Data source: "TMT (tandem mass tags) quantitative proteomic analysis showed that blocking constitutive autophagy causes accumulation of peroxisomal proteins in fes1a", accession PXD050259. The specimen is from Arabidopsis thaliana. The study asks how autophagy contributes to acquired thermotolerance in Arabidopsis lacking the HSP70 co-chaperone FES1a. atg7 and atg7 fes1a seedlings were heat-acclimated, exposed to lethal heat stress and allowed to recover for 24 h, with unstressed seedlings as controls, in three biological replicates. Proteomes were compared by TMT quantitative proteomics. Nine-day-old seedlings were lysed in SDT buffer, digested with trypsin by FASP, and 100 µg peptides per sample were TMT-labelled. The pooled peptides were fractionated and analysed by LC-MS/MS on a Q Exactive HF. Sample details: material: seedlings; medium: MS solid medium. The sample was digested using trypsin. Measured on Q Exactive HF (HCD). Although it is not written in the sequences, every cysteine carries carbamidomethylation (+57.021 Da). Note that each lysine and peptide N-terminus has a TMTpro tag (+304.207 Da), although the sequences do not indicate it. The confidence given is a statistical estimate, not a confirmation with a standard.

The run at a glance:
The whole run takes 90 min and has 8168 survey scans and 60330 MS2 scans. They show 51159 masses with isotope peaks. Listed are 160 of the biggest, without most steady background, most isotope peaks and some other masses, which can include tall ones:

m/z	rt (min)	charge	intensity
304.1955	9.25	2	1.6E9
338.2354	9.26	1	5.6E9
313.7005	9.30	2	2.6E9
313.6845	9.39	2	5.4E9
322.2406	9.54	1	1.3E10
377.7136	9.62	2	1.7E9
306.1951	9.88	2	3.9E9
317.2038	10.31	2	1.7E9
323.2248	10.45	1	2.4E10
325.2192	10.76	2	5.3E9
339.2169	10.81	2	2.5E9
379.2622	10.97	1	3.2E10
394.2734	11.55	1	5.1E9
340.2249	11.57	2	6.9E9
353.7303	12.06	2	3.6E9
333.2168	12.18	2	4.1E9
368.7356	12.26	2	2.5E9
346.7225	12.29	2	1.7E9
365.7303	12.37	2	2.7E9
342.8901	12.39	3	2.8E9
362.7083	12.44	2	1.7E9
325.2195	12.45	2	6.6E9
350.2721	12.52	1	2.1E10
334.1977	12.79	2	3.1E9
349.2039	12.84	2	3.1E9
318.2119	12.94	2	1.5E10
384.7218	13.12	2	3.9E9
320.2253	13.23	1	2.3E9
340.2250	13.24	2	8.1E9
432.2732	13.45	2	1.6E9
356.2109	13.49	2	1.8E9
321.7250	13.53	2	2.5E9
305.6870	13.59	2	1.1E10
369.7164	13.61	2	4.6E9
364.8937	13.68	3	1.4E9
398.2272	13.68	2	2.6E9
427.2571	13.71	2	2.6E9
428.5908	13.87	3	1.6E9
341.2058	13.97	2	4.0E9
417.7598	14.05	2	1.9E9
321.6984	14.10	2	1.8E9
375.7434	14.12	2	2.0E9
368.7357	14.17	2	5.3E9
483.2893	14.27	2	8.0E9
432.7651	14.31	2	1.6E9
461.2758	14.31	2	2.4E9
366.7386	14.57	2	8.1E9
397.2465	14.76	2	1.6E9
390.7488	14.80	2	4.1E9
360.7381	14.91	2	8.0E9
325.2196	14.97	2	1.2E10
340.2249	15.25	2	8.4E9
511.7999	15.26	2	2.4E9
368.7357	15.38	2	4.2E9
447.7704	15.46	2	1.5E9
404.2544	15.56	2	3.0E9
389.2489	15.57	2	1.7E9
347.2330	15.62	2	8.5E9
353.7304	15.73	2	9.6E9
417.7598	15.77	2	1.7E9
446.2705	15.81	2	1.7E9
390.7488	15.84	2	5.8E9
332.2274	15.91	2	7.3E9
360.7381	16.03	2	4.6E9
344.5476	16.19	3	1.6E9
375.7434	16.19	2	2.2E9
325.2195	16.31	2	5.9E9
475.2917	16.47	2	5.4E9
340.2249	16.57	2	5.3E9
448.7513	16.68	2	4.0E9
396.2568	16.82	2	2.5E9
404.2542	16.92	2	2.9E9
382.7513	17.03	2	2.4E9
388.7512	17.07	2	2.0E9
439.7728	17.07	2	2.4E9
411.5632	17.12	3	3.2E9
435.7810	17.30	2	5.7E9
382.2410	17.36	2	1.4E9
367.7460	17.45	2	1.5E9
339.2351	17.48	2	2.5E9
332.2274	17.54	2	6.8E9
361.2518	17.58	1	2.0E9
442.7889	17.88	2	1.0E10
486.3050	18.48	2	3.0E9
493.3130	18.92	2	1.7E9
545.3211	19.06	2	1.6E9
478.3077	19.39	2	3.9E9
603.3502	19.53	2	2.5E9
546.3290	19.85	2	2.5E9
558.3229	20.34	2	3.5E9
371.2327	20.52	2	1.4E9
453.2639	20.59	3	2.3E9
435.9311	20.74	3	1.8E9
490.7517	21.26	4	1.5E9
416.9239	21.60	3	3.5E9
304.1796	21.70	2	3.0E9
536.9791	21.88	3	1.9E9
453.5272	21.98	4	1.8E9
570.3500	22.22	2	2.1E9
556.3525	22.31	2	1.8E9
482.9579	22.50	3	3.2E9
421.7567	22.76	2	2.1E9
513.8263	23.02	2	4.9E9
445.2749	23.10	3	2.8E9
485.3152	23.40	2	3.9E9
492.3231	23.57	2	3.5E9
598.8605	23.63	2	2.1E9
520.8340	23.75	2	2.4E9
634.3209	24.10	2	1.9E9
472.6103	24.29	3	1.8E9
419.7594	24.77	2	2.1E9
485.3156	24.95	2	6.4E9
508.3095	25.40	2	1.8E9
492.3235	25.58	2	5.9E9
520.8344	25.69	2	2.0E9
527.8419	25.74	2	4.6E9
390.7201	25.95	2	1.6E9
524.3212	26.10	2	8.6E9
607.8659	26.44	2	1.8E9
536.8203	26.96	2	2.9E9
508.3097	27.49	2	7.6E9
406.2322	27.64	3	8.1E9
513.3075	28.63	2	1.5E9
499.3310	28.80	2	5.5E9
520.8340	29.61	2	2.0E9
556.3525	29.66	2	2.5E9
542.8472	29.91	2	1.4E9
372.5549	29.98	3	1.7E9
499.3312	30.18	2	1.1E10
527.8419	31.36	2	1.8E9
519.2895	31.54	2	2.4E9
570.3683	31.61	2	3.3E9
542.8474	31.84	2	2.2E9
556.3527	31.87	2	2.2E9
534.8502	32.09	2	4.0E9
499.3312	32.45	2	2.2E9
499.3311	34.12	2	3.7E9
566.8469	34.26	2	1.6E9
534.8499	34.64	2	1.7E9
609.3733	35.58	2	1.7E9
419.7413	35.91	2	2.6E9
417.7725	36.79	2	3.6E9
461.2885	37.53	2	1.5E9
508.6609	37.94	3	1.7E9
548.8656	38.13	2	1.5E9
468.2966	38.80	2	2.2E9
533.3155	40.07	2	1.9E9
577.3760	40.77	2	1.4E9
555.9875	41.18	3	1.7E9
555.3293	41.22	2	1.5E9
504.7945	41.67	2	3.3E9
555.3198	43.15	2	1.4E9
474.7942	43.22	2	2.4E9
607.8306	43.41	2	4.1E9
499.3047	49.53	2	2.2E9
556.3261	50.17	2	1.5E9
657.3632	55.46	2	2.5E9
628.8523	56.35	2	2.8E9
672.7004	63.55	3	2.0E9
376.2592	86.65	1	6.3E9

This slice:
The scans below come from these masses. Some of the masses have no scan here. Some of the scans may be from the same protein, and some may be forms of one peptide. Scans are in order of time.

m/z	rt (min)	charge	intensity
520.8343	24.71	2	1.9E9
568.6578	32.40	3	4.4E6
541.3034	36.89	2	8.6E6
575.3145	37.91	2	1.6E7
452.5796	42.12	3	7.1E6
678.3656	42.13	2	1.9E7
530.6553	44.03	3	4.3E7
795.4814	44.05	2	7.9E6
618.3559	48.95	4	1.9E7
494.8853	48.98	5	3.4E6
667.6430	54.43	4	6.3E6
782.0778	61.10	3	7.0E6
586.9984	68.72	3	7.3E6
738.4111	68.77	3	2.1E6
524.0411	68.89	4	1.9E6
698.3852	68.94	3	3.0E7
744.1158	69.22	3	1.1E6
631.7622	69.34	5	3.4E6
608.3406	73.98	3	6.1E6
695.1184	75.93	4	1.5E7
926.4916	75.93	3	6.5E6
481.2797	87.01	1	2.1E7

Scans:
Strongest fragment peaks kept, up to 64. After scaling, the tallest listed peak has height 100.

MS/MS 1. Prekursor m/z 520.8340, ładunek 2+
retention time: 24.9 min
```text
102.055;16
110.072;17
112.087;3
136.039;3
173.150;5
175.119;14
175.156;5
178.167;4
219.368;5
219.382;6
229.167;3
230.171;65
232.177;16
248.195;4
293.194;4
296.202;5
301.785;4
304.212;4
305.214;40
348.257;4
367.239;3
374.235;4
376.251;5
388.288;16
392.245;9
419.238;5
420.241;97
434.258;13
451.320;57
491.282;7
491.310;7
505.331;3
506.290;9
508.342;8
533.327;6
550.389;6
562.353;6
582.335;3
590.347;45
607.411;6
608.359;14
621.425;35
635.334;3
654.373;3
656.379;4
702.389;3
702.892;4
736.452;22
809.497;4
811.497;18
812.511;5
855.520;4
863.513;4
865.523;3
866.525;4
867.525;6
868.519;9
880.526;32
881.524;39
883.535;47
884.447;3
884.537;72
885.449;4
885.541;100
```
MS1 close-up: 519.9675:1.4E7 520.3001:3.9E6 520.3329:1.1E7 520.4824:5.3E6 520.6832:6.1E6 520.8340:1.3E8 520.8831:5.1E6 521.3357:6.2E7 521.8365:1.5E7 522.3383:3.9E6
Leading candidate: unidentified

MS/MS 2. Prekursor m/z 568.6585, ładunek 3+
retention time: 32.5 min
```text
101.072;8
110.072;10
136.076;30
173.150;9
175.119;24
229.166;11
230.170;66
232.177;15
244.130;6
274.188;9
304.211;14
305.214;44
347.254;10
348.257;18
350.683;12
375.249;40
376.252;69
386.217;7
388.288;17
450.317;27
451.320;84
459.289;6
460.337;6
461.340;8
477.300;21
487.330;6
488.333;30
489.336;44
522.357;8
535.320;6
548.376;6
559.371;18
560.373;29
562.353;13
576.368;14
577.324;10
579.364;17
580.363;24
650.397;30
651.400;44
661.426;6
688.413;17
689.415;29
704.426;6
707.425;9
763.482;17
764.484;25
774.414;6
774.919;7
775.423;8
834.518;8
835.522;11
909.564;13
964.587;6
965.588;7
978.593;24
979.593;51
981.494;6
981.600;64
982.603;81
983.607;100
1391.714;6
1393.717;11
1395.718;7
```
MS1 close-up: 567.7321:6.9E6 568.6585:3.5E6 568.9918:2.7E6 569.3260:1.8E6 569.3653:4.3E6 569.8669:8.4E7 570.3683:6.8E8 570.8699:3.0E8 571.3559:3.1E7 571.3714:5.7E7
Leading candidate: ATVQGNSYQK
Match confidence: 70%
Source protein: Villin-3 (VLN3, O81645), if the peptide is right
Ions assigned: [(451.320, "y1 +K"), (376.252, "b1 +A"), (477.300, "b2 +T"), (576.368, "b3 +V"), (704.426, "b4 +Q"), (562.353, "y2-NH3"), (459.289, "b2-H2O"), (348.257, "a1"), (548.376, "a3"), (101.072, "imm Q"), (136.076, "imm Y"), (305.214, "intact tag")]

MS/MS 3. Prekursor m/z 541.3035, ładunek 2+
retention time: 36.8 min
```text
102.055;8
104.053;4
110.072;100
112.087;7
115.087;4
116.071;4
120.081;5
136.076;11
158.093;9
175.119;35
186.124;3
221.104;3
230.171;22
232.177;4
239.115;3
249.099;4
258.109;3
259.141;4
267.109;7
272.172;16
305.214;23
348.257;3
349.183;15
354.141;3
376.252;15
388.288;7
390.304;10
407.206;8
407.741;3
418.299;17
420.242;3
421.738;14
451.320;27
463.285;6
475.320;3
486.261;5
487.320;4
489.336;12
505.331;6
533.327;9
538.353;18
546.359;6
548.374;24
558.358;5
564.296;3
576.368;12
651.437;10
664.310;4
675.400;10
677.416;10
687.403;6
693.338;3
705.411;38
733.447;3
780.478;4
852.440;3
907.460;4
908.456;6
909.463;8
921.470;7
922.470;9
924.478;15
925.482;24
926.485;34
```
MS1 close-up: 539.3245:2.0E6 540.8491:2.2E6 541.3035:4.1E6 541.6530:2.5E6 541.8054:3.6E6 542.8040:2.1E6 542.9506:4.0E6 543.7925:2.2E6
Leading candidate: LGAEMTR
Match confidence: 90%
Source protein: AT5g47860/MCA23_20 (MCA23.20, Q9FIJ5)
Ions assigned: [(175.119, "y1 +R"), (407.206, "y3 +MT"), (664.310, "y6 +GAE"), (418.299, "b1 +L"), (475.320, "b2 +G"), (546.359, "b3 +A"), (675.400, "b4 +E"), (158.093, "y1-NH3"), (259.141, "y2-NH3"), (390.304, "a1"), (102.055, "imm E"), (104.053, "imm M"), (112.087, "imm R-NH3"), (305.214, "intact tag")]
Probably co-isolated: AISEHEISK, 3+, precursor 541.32. Ions: y1 451.320, b2 489.336, y2 538.353, b3 576.368, y3 651.437, b4 705.411, y4 780.478

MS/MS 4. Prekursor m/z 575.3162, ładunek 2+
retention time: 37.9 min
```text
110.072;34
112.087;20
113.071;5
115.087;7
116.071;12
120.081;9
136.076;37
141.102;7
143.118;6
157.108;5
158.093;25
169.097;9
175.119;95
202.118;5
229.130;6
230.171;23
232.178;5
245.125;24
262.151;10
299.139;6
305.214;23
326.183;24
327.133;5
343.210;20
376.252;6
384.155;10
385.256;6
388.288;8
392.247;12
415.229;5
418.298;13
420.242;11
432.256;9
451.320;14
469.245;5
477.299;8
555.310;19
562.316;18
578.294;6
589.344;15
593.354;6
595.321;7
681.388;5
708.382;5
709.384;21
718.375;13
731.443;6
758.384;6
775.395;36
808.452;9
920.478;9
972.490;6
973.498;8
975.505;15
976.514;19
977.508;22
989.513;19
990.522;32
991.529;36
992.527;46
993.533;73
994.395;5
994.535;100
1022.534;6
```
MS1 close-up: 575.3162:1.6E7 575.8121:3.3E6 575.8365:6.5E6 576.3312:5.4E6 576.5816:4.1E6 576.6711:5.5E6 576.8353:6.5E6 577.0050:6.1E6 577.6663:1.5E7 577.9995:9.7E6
Leading candidate: SYYGISR
Match confidence: 99%
Source protein: AT5g47860/MCA23_20 (MCA23.20, Q9FIJ5)
Ions assigned: [(175.119, "y1 +R"), (262.151, "y2 +S"), (432.256, "y4 +GI"), (595.321, "y5 +Y"), (758.384, "y6 +Y"), (392.247, "b1 +S"), (555.310, "b2 +Y"), (718.375, "b3 +Y"), (775.395, "b4 +G"), (975.505, "b6 +IS"), (157.108, "y1-H2O"), (158.093, "y1-NH3"), (245.125, "y2-NH3"), (415.229, "y4-NH3"), (578.294, "y5-NH3"), (384.155, "int. YYG"), (112.087, "imm R-NH3"), (136.076, "imm Y"), (305.214, "intact tag")]

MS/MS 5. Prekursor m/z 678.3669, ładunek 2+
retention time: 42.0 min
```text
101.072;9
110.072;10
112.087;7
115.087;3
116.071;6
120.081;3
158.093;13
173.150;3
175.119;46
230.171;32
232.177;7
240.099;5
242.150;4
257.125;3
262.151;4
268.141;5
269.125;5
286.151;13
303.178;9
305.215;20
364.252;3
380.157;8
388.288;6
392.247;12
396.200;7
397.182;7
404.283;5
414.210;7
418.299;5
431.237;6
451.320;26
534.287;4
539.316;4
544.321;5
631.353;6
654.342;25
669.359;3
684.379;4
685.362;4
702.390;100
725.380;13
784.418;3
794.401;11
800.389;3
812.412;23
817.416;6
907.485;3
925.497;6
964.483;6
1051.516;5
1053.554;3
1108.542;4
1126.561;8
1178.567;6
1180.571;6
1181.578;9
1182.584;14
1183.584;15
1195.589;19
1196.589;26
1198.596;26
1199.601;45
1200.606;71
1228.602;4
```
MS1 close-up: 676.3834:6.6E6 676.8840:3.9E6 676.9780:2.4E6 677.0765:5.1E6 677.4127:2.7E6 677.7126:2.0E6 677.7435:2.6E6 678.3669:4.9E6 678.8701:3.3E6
Leading candidate: SFDASLQQR
Match confidence: 99%
Source protein: UPF0496 protein At3g28270 (At3g28270, Q9LHD9)
Ions assigned: [(175.119, "y1 +R"), (303.178, "y2 +Q"), (431.237, "y3 +Q"), (544.321, "y4 +L"), (631.353, "y5 +S"), (702.390, "y6 +A"), (817.416, "y7 +D"), (964.483, "y8 +F"), (392.247, "b1 +S"), (539.316, "b2 +F"), (654.342, "b3 +D"), (725.380, "b4 +A"), (812.412, "b5 +S"), (925.497, "b6 +L"), (1053.554, "b7 +Q"), (158.093, "y1-NH3"), (286.151, "y2-NH3"), (414.210, "y3-NH3"), (684.379, "y6-H2O"), (685.362, "y6-NH3"), (800.389, "y7-NH3"), (794.401, "b5-H2O"), (907.485, "b6-H2O"), (364.252, "a1"), (784.418, "a5"), (669.359, "precursor-H2O^2"), (242.150, "int. LQ"), (257.125, "int. QQ"), (101.072, "imm Q"), (112.087, "imm R-NH3"), (120.081, "imm F"), (305.215, "intact tag")]

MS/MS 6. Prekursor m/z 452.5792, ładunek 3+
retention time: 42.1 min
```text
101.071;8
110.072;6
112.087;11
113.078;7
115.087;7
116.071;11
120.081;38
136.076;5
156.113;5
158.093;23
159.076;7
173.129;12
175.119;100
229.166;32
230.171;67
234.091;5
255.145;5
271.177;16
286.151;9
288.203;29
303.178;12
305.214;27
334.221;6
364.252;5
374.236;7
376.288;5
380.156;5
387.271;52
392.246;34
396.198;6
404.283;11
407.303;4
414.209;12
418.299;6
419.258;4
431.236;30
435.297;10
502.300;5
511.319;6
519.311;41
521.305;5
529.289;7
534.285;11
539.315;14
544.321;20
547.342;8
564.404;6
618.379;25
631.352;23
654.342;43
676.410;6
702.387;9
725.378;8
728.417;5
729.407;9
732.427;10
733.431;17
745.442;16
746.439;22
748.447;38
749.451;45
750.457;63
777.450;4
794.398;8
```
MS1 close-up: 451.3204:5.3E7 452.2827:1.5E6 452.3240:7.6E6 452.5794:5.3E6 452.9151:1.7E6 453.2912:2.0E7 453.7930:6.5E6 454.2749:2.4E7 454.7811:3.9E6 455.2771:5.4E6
Same neutral mass as scan 5, at another charge and at about the same time. Recurring here: scan 5's b3, b4, y1, y2, y3, y4, y5 and y6.
Leading candidate: SFDASLQQR
Match confidence: 99%
Source protein: UPF0496 protein At3g28270 (At3g28270, Q9LHD9)
Ions assigned: [(175.119, "y1 +R"), (303.178, "y2 +Q"), (431.236, "y3 +Q"), (544.321, "y4 +L"), (631.352, "y5 +S"), (702.387, "y6 +A"), (392.246, "b1 +S"), (539.315, "b2 +F"), (654.342, "b3 +D"), (725.378, "b4 +A"), (158.093, "y1-NH3"), (286.151, "y2-NH3"), (414.209, "y3-NH3"), (521.305, "b2-H2O"), (794.398, "b5-H2O"), (364.252, "a1"), (511.319, "a2"), (101.071, "imm Q"), (112.087, "imm R-NH3"), (120.081, "imm F"), (305.214, "intact tag")]

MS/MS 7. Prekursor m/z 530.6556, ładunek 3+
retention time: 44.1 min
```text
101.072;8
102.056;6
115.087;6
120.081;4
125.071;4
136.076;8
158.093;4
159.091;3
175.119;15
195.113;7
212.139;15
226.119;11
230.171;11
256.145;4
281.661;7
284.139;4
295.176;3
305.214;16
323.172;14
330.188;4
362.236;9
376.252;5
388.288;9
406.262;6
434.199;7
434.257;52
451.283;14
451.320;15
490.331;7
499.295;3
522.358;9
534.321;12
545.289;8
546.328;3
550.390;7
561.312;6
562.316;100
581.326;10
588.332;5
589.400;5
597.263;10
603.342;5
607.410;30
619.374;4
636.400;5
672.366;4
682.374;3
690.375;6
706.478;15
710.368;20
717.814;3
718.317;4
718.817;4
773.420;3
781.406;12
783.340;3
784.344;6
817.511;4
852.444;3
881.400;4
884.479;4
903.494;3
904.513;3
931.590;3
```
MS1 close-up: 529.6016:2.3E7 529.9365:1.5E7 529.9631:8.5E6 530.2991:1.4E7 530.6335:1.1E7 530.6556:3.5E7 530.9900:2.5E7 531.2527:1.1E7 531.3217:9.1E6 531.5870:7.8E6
Leading candidate: EQPPNVIGK
Match confidence: 85%
Close rivals: EQPPNIVGK (10%)
Two adjacent residues could be the other way round.
Source protein: Putative alpha-xylosidase 2 (XYL2, F4J6T7)
Ions assigned, assuming the first: [(451.320, "y1 +K"), (931.590, "y6"), (434.257, "b1 +E"), (562.316, "b2 +Q"), (490.331, "y2-H2O"), (817.511, "y5-NH3"), (545.289, "b2-NH3"), (852.444, "b5-H2O"), (406.262, "a1"), (534.321, "a2"), (323.172, "int. QPP"), (101.072, "imm Q"), (102.056, "imm E"), (305.214, "intact tag")]

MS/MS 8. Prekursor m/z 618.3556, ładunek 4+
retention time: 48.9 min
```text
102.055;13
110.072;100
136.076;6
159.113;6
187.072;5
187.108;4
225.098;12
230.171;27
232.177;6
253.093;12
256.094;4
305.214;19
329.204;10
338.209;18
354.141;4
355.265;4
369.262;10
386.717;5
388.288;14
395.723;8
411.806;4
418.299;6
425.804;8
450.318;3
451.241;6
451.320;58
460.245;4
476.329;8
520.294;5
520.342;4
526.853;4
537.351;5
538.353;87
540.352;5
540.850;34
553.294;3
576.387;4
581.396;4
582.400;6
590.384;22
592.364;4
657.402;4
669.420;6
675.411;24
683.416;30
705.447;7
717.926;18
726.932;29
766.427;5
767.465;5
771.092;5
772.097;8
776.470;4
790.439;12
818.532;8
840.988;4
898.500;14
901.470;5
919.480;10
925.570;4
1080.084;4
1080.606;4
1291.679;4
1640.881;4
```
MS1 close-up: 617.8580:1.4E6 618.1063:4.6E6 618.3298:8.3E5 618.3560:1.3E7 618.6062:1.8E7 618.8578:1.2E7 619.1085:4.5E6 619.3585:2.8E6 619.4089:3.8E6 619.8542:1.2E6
Leading candidate: KITEVGESVEDHSK
Match confidence: 99%
Source protein: UPF0496 protein At3g28270 (At3g28270, Q9LHD9)
Ions assigned: [(451.320, "y1 +K"), (538.353, "y2 +S"), (675.411, "y3 +H"), (338.209, "y3^2"), (790.439, "y4 +D"), (395.723, "y4^2"), (919.480, "y5 +E"), (460.245, "y5^2"), (553.294, "y7^2 +SV"), (369.262, "b1^2 +K"), (425.804, "b2^2 +I"), (476.329, "b3^2 +T"), (540.850, "b4^2 +E"), (590.384, "b5^2 +V"), (683.416, "b7^2 +GE"), (726.932, "b8^2 +S"), (776.470, "b9^2 +V"), (840.988, "b10^2 +E"), (898.500, "b11^2 +D"), (520.342, "y2-H2O"), (657.402, "y3-H2O"), (329.204, "y3-H2O^2"), (386.717, "y4-H2O^2"), (901.470, "y5-H2O"), (451.241, "y5-H2O^2"), (717.926, "b8-H2O^2"), (767.465, "b9-H2O^2"), (159.113, "int. SV-CO"), (187.072, "int. GE"), (187.108, "int. SV"), (225.098, "int. HS"), (253.093, "int. DH"), (102.055, "imm E"), (110.072, "imm H"), (305.214, "intact tag")]

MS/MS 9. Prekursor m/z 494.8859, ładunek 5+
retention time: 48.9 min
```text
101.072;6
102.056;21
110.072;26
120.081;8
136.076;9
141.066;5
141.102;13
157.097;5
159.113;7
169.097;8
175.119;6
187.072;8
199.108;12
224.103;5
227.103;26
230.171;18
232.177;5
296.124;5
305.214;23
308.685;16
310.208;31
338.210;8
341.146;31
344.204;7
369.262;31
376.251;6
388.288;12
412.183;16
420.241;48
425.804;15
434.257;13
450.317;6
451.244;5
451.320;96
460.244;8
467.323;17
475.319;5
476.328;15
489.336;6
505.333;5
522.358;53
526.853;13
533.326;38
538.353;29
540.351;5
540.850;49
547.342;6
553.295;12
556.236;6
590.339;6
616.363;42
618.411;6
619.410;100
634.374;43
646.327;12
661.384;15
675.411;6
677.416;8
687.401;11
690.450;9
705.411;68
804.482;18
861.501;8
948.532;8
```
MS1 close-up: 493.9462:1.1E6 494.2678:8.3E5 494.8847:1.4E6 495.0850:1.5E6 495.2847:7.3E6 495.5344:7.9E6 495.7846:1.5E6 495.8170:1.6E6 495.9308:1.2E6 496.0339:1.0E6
The same neutral mass as scan 8, in a different charge state and at about the same time. Shared peaks include that scan's b3^2, b4^2, y1, y2, y3, y3^2, y5^2 and y7^2.
Leading candidate: KITEVGESVEDHSK
Match confidence: 99%
Source protein: UPF0496 protein At3g28270 (At3g28270, Q9LHD9)
Ions assigned: [(451.320, "y1 +K"), (538.353, "y2 +S"), (675.411, "y3 +H"), (338.210, "y3^2"), (460.244, "y5^2 +ED"), (553.295, "y7^2 +SV"), (646.327, "y9^2 +GE"), (369.262, "b1^2 +K"), (425.804, "b2^2 +I"), (476.328, "b3^2 +T"), (540.850, "b4^2 +E"), (467.323, "b3-H2O^2"), (102.056, "imm E"), (110.072, "imm H"), (305.214, "intact tag")]
Probably co-isolated: DLTAVGSPENAPAK, 4+, precursor 495.28. Ions: y2 522.358, b2 533.326, y3 619.410, b3 634.374, y4 690.450, b4 705.411, b5 804.482, b6 861.501, b7 948.532

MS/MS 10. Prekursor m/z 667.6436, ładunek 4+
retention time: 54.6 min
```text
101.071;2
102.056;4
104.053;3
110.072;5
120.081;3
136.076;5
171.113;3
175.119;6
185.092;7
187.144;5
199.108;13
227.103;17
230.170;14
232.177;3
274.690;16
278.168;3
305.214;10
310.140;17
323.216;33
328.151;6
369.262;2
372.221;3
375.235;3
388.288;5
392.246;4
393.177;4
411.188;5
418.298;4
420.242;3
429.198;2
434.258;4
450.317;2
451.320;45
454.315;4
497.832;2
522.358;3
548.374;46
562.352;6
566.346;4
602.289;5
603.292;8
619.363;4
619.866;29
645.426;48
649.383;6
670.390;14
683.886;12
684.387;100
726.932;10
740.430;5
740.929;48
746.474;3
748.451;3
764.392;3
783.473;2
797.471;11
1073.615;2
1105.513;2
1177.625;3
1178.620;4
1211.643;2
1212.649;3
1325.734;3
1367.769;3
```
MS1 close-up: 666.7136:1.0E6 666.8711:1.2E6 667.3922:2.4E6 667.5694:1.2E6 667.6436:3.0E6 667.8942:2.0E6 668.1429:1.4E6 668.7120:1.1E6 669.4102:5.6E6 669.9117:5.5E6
Leading candidate: KVASEDEIIPETTPPK with an M+1 precursor
Match confidence: 99%
Source protein: Villin-3 (VLN3, O81645)
Ions assigned: [(451.320, "y1 +K"), (548.374, "y2 +P"), (274.690, "y2^2"), (645.426, "y3 +P"), (323.216, "y3^2"), (746.474, "y4 +T"), (1073.615, "y7 +PET"), (369.262, "b1^2 +K"), (454.315, "b3^2 +VA"), (497.832, "b4^2 +S"), (562.352, "b5^2 +E"), (619.866, "b6^2 +D"), (1367.769, "b7 +E"), (684.387, "b7^2"), (740.929, "b8^2 +I"), (797.471, "b9^2 +I"), (171.113, "int. VA"), (199.108, "int. TP"), (227.103, "int. PE"), (310.140, "int. PET-H2O"), (328.151, "int. PET"), (429.198, "int. PETT"), (102.056, "imm E"), (305.214, "intact tag")]

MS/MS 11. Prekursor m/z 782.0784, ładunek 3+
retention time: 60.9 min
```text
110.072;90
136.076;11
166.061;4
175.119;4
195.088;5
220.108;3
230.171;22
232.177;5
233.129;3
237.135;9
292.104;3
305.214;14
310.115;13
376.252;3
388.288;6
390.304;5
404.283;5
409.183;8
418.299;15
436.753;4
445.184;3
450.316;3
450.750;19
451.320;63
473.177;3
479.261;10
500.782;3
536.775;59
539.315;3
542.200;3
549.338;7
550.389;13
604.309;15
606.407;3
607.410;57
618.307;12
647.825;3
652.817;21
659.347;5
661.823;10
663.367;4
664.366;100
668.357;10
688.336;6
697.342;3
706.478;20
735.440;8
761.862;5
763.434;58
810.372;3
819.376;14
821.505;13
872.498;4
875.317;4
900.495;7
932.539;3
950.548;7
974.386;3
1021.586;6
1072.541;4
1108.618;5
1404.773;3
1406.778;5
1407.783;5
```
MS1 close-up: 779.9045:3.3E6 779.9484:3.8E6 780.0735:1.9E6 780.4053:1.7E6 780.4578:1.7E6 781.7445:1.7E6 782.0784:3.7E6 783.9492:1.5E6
Leading candidate: LMDVHGDYSAEDVGVK with an M+1 precursor
Match confidence: 99%
Source protein: Small ribosomal subunit protein eS1z (RPS3AA, Q9CAV0)
Ions assigned: [(451.320, "y1 +K"), (550.389, "y2 +V"), (607.410, "y3 +G"), (706.478, "y4 +V"), (821.505, "y5 +D"), (950.548, "y6 +E"), (1021.586, "y7 +A"), (1108.618, "y8 +S"), (418.299, "b1 +L"), (549.338, "b2 +M"), (664.366, "b3 +D"), (763.434, "b4 +V"), (900.495, "b5 +H"), (450.750, "b5^2"), (479.261, "b6^2 +G"), (1072.541, "b7 +D"), (536.775, "b7^2"), (618.307, "b8^2 +Y"), (661.823, "b9^2 +S"), (697.342, "b10^2 +A"), (761.862, "b11^2 +E"), (819.376, "b12^2 +D"), (932.539, "y6-H2O"), (652.817, "b9-H2O^2"), (688.336, "b10-H2O^2"), (810.372, "b12-H2O^2"), (390.304, "a1"), (735.440, "a4"), (872.498, "a5"), (195.088, "int. HG"), (237.135, "int. VH"), (310.115, "int. HGD"), (409.183, "int. DVHG"), (473.177, "int. HGDY"), (110.072, "imm H"), (136.076, "imm Y"), (305.214, "intact tag")]

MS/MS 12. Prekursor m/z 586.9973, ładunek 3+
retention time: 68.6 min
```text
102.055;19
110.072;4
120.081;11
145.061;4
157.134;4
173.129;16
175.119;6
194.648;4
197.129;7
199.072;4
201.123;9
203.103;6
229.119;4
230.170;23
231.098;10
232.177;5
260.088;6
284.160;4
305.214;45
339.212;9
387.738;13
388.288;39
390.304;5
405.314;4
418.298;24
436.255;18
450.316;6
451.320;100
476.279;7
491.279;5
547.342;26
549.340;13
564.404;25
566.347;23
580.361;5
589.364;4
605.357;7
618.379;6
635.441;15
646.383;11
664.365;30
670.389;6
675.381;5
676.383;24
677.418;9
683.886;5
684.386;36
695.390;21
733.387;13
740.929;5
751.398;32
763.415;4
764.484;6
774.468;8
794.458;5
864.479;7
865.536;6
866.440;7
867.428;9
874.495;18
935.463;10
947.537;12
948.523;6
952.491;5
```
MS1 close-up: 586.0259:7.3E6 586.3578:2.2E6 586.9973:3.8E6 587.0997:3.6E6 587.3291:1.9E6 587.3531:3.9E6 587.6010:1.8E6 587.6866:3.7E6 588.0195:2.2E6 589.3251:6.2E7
Leading candidate: MIDSLTVEDK
Match confidence: 99%
Source protein: UPF0496 protein At3g28270 (At3g28270, Q9LHD9)
Ions assigned: [(451.320, "y1 +K"), (566.347, "y2 +D"), (695.390, "y3 +E"), (794.458, "y4 +V"), (436.255, "b1 +M"), (549.340, "b2 +I"), (664.365, "b3 +D"), (751.398, "b4 +S"), (864.479, "b5 +L"), (733.387, "b4-H2O"), (102.055, "imm E"), (305.214, "intact tag")]
Probably co-isolated: GNLGIDLPPEK, 3+, precursor 587.68. Ions: b2 476.279, y2 580.361, b3 589.364, b4 646.383, y3 677.418, y4 774.468, b6 874.495

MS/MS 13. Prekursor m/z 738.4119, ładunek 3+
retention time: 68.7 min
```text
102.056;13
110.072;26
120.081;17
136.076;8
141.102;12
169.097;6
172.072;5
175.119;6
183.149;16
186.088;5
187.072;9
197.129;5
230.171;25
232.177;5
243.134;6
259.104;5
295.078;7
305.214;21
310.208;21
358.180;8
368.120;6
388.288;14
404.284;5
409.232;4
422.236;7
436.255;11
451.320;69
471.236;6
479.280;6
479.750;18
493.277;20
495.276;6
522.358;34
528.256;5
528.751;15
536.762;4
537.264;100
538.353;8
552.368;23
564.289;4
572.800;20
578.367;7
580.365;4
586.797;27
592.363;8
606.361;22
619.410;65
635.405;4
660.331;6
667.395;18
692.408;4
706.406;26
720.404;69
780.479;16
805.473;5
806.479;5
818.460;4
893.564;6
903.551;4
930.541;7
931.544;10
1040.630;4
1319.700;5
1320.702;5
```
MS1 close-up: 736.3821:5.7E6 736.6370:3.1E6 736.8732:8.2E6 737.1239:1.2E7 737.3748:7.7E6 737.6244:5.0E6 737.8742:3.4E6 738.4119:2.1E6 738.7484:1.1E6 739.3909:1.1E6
Leading candidate: SSLNHDDVFILDTK with an M+1 precursor
Match confidence: 99%
Source protein: Villin-3 (VLN3, O81645)
Ions assigned: [(451.320, "y1 +K"), (552.368, "y2 +T"), (667.395, "y3 +D"), (780.479, "y4 +L"), (893.564, "y5 +I"), (1040.630, "y6 +F"), (479.280, "b2 +SS"), (592.363, "b3 +L"), (706.406, "b4 +N"), (422.236, "b5^2 +H"), (479.750, "b6^2 +D"), (537.264, "b7^2 +D"), (586.797, "b8^2 +V"), (660.331, "b9^2 +F"), (471.236, "b6-NH3^2"), (528.256, "b7-H2O^2"), (528.751, "b7-NH3^2"), (368.120, "int. HDD"), (110.072, "imm H"), (120.081, "imm F"), (305.214, "intact tag")]

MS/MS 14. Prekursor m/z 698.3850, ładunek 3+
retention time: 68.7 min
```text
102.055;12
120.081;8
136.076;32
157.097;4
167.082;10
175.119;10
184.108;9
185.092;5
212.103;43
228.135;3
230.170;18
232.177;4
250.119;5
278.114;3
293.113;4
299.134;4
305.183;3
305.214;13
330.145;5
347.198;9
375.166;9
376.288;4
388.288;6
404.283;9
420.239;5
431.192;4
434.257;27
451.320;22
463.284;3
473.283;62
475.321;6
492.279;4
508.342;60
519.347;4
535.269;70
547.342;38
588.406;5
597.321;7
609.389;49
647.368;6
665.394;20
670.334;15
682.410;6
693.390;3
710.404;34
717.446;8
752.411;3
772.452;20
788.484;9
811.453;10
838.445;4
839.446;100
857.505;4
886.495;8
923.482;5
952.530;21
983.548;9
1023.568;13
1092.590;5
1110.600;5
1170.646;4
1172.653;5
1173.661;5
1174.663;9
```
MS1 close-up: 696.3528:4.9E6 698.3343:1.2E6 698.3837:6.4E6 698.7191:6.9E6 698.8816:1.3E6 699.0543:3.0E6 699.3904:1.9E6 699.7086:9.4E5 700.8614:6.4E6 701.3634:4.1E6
Leading candidate: ELYEIASPNYTGK
Match confidence: 99%
Source protein: hypothetical protein (AT9943_LOCUS16128, A0A7G2EZL9)
Ions assigned: [(451.320, "y1 +K"), (508.342, "y2 +G"), (609.389, "y3 +T"), (772.452, "y4 +Y"), (886.495, "y5 +N"), (983.548, "y6 +P"), (492.279, "y6^2"), (434.257, "b1 +E"), (547.342, "b2 +L"), (710.404, "b3 +Y"), (839.446, "b4 +E"), (952.530, "b5 +I"), (1023.568, "b6 +A"), (1110.600, "b7 +S"), (1092.590, "b7-H2O"), (519.347, "a2"), (682.410, "a3"), (811.453, "a4"), (157.097, "int. SP-CO"), (167.082, "int. SP-H2O"), (184.108, "int. PN-CO"), (185.092, "int. SP"), (212.103, "int. PN"), (250.119, "int. NY-CO"), (278.114, "int. NY"), (293.113, "int. YE"), (299.134, "int. SPN"), (375.166, "int. PNY"), (102.055, "imm E"), (136.076, "imm Y"), (305.214, "intact tag")]

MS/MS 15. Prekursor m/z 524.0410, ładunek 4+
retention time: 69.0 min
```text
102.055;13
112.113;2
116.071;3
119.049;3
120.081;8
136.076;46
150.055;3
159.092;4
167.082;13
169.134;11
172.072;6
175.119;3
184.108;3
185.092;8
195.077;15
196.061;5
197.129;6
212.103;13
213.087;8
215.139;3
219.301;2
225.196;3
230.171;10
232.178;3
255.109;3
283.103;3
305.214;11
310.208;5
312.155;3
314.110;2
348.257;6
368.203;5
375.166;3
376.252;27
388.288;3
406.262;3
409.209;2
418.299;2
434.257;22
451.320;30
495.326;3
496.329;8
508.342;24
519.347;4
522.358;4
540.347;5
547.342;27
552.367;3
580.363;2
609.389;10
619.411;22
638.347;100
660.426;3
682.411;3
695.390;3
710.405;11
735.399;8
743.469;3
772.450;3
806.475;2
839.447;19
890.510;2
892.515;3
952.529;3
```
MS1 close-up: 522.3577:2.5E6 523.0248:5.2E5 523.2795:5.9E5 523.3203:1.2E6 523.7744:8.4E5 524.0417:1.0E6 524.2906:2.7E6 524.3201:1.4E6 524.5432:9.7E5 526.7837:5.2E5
The same neutral mass as scan 14, at another charge and at about the same time. Shared peaks include scan 14's b2, b3, b4, b5, y1, y2, y3 and y4.
Leading candidate: ELYEIASPNYTGK
Match confidence: 99%
Source protein: hypothetical protein (AT9943_LOCUS16128, A0A7G2EZL9)
Ions assigned: [(451.320, "y1 +K"), (508.342, "y2 +G"), (609.389, "y3 +T"), (772.450, "y4 +Y"), (434.257, "b1 +E"), (547.342, "b2 +L"), (710.405, "b3 +Y"), (839.447, "b4 +E"), (952.529, "b5 +I"), (406.262, "a1"), (519.347, "a2"), (682.411, "a3"), (375.166, "int. PNY"), (102.055, "imm E"), (136.076, "imm Y"), (305.214, "intact tag")]

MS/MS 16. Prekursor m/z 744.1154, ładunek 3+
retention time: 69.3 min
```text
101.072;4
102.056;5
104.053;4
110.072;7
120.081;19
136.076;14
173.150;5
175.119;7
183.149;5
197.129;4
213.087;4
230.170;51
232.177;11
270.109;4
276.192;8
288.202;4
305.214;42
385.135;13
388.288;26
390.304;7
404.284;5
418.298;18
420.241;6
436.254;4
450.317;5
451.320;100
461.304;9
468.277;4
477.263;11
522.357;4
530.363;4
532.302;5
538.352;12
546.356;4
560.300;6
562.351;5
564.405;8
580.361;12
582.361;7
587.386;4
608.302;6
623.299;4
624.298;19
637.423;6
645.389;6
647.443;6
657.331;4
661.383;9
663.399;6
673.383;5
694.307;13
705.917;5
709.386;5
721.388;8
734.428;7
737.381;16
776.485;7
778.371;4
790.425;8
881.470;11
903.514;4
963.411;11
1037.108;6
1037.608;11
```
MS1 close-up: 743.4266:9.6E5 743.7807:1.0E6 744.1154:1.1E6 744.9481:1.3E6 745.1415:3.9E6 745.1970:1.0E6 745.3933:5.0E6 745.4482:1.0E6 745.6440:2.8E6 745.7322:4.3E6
Leading candidate: IQDEISNLEKK with an M+1 precursor
Match confidence: 75%
Close rivals: IQDEISNLKEK with an M+1 precursor (20%)
Two adjacent residues could be the other way round.
Source protein: UPF0496 protein At3g28270 (At3g28270, Q9LHD9), if the peptide is right
Ions assigned, assuming the first: [(451.320, "y1 +K"), (418.298, "b1 +I"), (546.356, "b2 +Q"), (661.383, "b3 +D"), (790.425, "b4 +E"), (903.514, "b5 +I"), (390.304, "a1"), (101.072, "imm Q"), (102.056, "imm E"), (305.214, "intact tag")]

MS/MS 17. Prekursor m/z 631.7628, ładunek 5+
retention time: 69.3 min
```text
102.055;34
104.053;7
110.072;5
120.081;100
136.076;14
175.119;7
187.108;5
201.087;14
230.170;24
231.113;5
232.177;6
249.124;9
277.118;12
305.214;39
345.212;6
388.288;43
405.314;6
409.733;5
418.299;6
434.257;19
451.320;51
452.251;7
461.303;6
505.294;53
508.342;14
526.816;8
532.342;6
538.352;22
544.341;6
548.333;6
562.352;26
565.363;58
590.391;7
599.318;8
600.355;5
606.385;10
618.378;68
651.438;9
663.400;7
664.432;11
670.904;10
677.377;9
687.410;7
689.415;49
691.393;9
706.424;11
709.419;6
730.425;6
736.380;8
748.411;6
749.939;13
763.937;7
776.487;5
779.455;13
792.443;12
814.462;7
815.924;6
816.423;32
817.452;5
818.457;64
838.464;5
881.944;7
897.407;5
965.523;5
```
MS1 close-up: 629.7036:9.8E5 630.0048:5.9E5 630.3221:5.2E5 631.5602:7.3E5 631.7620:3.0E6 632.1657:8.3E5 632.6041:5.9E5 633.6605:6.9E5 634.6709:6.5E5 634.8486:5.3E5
Leading candidate: EALAEFEKESAEKDVGGK with an M+1 precursor
Match confidence: 99%
Source protein: UPF0496 protein At3g28270 (At3g28270, Q9LHD9)
Ions assigned: [(451.320, "y1 +K"), (508.342, "y2 +G"), (565.363, "y3 +G"), (664.432, "y4 +V"), (779.455, "y5 +D"), (606.385, "y6^2 +K"), (670.904, "y7^2 +E"), (706.424, "y8^2 +A"), (749.939, "y9^2 +S"), (814.462, "y10^2 +E"), (687.410, "y11^3 +K"), (730.425, "y12^3 +E"), (434.257, "b1 +E"), (505.294, "b2 +A"), (618.378, "b3 +L"), (689.415, "b4 +A"), (818.457, "b5 +E"), (965.523, "b6 +F"), (763.937, "b8^2 +EK"), (792.443, "b13^3"), (548.333, "y3-NH3"), (201.087, "int. AE"), (249.124, "int. EF-CO"), (277.118, "int. EF"), (544.341, "int. EK-H2O"), (562.352, "int. EK"), (677.377, "int. EKD"), (691.393, "int. EKE"), (709.419, "int. FEK"), (748.411, "int. AEKD"), (838.464, "int. EFEK"), (102.055, "imm E"), (120.081, "imm F"), (305.214, "intact tag")]

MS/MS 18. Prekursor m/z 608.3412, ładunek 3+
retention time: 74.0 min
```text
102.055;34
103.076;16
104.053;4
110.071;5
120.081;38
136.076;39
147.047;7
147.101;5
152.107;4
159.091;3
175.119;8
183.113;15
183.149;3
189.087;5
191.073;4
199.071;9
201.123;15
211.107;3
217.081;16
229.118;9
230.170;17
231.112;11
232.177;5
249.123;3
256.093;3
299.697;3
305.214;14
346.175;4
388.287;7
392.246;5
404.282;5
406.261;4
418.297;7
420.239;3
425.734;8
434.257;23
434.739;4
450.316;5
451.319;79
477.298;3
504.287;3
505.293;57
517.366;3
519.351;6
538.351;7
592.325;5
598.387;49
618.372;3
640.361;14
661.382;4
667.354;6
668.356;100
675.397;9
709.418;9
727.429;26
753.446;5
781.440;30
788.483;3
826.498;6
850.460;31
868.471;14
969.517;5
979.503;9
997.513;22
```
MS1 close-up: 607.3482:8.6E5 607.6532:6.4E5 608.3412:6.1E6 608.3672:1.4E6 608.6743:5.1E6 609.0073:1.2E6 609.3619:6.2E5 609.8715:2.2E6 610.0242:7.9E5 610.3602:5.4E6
Leading candidate: EAYLSEVEFK
Match confidence: 99%
Source protein: Villin-3 (VLN3, O81645)
Ions assigned: [(451.319, "y1 +K"), (598.387, "y2 +F"), (299.697, "y2^2"), (727.429, "y3 +E"), (826.498, "y4 +V"), (434.257, "b1 +E"), (505.293, "b2 +A"), (668.356, "b3 +Y"), (781.440, "b4 +L"), (868.471, "b5 +S"), (997.513, "b6 +E"), (709.418, "y3-H2O"), (850.460, "b5-H2O"), (979.503, "b6-H2O"), (406.261, "a1"), (477.298, "a2"), (640.361, "a3"), (753.446, "a4"), (969.517, "a6"), (183.113, "int. LS-H2O"), (189.087, "int. SE-CO"), (199.071, "int. SE-H2O"), (201.123, "int. LS"), (211.107, "int. EV-H2O"), (217.081, "int. SE"), (229.118, "int. EV"), (102.055, "imm E"), (120.081, "imm F"), (136.076, "imm Y"), (305.214, "intact tag")]

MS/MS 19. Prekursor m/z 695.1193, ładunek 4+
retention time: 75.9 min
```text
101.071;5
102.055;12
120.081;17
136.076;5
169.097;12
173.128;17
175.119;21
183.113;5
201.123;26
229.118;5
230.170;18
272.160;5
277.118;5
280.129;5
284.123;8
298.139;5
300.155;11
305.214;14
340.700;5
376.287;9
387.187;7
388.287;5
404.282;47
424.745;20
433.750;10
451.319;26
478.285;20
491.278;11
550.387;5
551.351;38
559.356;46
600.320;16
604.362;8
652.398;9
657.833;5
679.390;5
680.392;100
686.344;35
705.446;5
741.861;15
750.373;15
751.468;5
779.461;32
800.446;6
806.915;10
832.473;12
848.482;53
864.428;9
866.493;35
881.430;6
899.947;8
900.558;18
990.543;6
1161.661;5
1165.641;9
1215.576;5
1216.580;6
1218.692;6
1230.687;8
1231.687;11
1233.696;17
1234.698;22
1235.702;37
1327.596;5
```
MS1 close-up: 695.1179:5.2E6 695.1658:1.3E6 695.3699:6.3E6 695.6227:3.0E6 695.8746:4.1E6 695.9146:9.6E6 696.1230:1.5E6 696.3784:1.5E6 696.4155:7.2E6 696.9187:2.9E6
Leading candidate: VFEVSLADLQGDEDNAYRK
Match confidence: 99%
Source protein: Small ribosomal subunit protein eS1z (RPS3AA, Q9CAV0)
Ions assigned: [(451.319, "y1 +K"), (478.285, "y5^2"), (600.320, "y7^2 +ED"), (657.833, "y8^2 +D"), (686.344, "y9^2 +G"), (750.373, "y10^2 +Q"), (806.915, "y11^2 +L"), (864.428, "y12^2 +D"), (899.947, "y13^2 +A"), (404.282, "b1 +V"), (551.351, "b2 +F"), (680.392, "b3 +E"), (779.461, "b4 +V"), (866.493, "b5 +S"), (1165.641, "b8 +LAD"), (741.861, "y10-NH3^2"), (848.482, "b5-H2O"), (376.287, "a1"), (652.398, "a3"), (751.468, "a4"), (173.128, "int. SL-CO"), (183.113, "int. SL-H2O"), (201.123, "int. SL"), (229.118, "int. EV"), (272.160, "int. SLA"), (277.118, "int. FE"), (300.155, "int. LAD"), (387.187, "int. SLAD"), (101.071, "imm Q"), (102.055, "imm E"), (120.081, "imm F"), (136.076, "imm Y"), (305.214, "intact tag")]

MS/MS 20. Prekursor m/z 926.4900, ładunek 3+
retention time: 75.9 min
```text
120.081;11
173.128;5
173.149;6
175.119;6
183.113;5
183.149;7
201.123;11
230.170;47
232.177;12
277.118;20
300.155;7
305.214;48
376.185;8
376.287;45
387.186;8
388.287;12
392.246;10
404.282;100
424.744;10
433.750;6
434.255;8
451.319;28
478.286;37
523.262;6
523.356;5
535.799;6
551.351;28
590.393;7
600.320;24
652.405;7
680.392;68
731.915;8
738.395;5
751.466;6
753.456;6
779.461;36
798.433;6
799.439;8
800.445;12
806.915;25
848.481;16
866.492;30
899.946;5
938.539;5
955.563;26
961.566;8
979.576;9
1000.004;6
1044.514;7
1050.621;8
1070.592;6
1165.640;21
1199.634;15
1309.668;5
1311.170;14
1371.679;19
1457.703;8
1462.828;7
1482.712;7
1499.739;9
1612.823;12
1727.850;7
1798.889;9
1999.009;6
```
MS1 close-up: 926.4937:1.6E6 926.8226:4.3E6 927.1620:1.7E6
The same neutral mass as scan 19, at another charge and at about the same time. The peaks in common include that scan's b4, b5, b8, y1, y5^2, y7^2, y11^2 and y13^2.
Leading candidate: VFEVSLADLQGDEDNAYRK
Match confidence: 99%
Source protein: Small ribosomal subunit protein eS1z (RPS3AA, Q9CAV0)
Ions assigned: [(451.319, "y1 +K"), (955.563, "y5"), (478.286, "y5^2"), (1070.592, "y6 +D"), (535.799, "y6^2"), (1199.634, "y7 +E"), (600.320, "y7^2"), (1371.679, "y9 +GD"), (1499.739, "y10 +Q"), (1612.823, "y11 +L"), (806.915, "y11^2"), (1727.850, "y12 +D"), (1798.889, "y13 +A"), (899.946, "y13^2"), (1999.009, "y15 +SL"), (1000.004, "y15^2"), (404.282, "b1 +V"), (551.351, "b2 +F"), (680.392, "b3 +E"), (779.461, "b4 +V"), (866.492, "b5 +S"), (979.576, "b6 +L"), (1050.621, "b7 +A"), (1165.640, "b8 +D"), (590.393, "y2-NH3"), (753.456, "y3-NH3"), (938.539, "y5-NH3"), (1482.712, "y10-NH3"), (848.481, "b5-H2O"), (961.566, "b6-H2O"), (376.287, "a1"), (523.356, "a2"), (751.466, "a4"), (173.128, "int. SL-CO"), (183.113, "int. SL-H2O"), (201.123, "int. SL"), (277.118, "int. FE"), (300.155, "int. LAD"), (376.185, "int. FEV"), (387.186, "int. SLAD"), (120.081, "imm F"), (305.214, "intact tag")]

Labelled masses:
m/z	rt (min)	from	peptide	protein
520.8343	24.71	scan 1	unlabelled	-
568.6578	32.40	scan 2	ATVQGNSYQK (uncertain)	VLN3, if the peptide is right
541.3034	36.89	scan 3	LGAEMTR	MCA23.20
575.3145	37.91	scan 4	SYYGISR	MCA23.20
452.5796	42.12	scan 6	SFDASLQQR	At3g28270
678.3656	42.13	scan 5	SFDASLQQR	At3g28270
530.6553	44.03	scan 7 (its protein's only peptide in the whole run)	EQPPNVIGK	XYL2 (rests on one peptide)
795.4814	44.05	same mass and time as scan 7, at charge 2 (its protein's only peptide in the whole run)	EQPPNVIGK	XYL2 (rests on one peptide)
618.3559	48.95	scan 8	KITEVGESVEDHSK	At3g28270
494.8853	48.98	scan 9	KITEVGESVEDHSK	At3g28270
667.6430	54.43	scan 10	KVASEDEIIPETTPPK with an M+1 precursor	VLN3
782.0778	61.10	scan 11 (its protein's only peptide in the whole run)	LMDVHGDYSAEDVGVK with an M+1 precursor	RPS3AA (rests on one peptide)
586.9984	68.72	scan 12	MIDSLTVEDK	At3g28270
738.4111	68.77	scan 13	SSLNHDDVFILDTK with an M+1 precursor	VLN3
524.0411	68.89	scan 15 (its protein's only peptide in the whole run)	ELYEIASPNYTGK	hypothetical protein (A0A7G2EZL9) (rests on one peptide)
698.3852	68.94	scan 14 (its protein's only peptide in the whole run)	ELYEIASPNYTGK	hypothetical protein (A0A7G2EZL9) (rests on one peptide)
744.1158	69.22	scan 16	IQDEISNLEKK with an M+1 precursor (uncertain)	At3g28270, if the peptide is right
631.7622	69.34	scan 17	EALAEFEKESAEKDVGGK with an M+1 precursor	At3g28270
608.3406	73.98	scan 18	EAYLSEVEFK	VLN3
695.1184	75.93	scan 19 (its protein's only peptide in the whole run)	VFEVSLADLQGDEDNAYRK	RPS3AA (rests on one peptide)
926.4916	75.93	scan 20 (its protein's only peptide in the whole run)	VFEVSLADLQGDEDNAYRK	RPS3AA (rests on one peptide)
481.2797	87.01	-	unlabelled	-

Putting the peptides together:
- Scans 3 and 4: 2 peptides of AT5g47860/MCA23_20 (MCA23.20, Q9FIJ5). These scans cover residues 246-252 and 300-306 of its 431 residues.
- Scans 5, 6, 8, 9, 12 and 17: 4 peptides of UPF0496 protein At3g28270 (At3g28270, Q9LHD9). These scans cover residues 31-39, 43-52, 130-147 and 346-359 of its 374 residues. Scan 16 may belong here too.
- Scans 10, 13 and 18: 3 peptides of Villin-3 (VLN3, O81645). These scans cover residues 160-173, 240-255 and 928-937 of its 965 residues. Scan 2 may belong here too.
- Scans 11, 19 and 20: 2 peptides of Small ribosomal subunit protein eS1z (RPS3AA, Q9CAV0). These scans cover residues 65-83 and 228-243 of its 262 residues.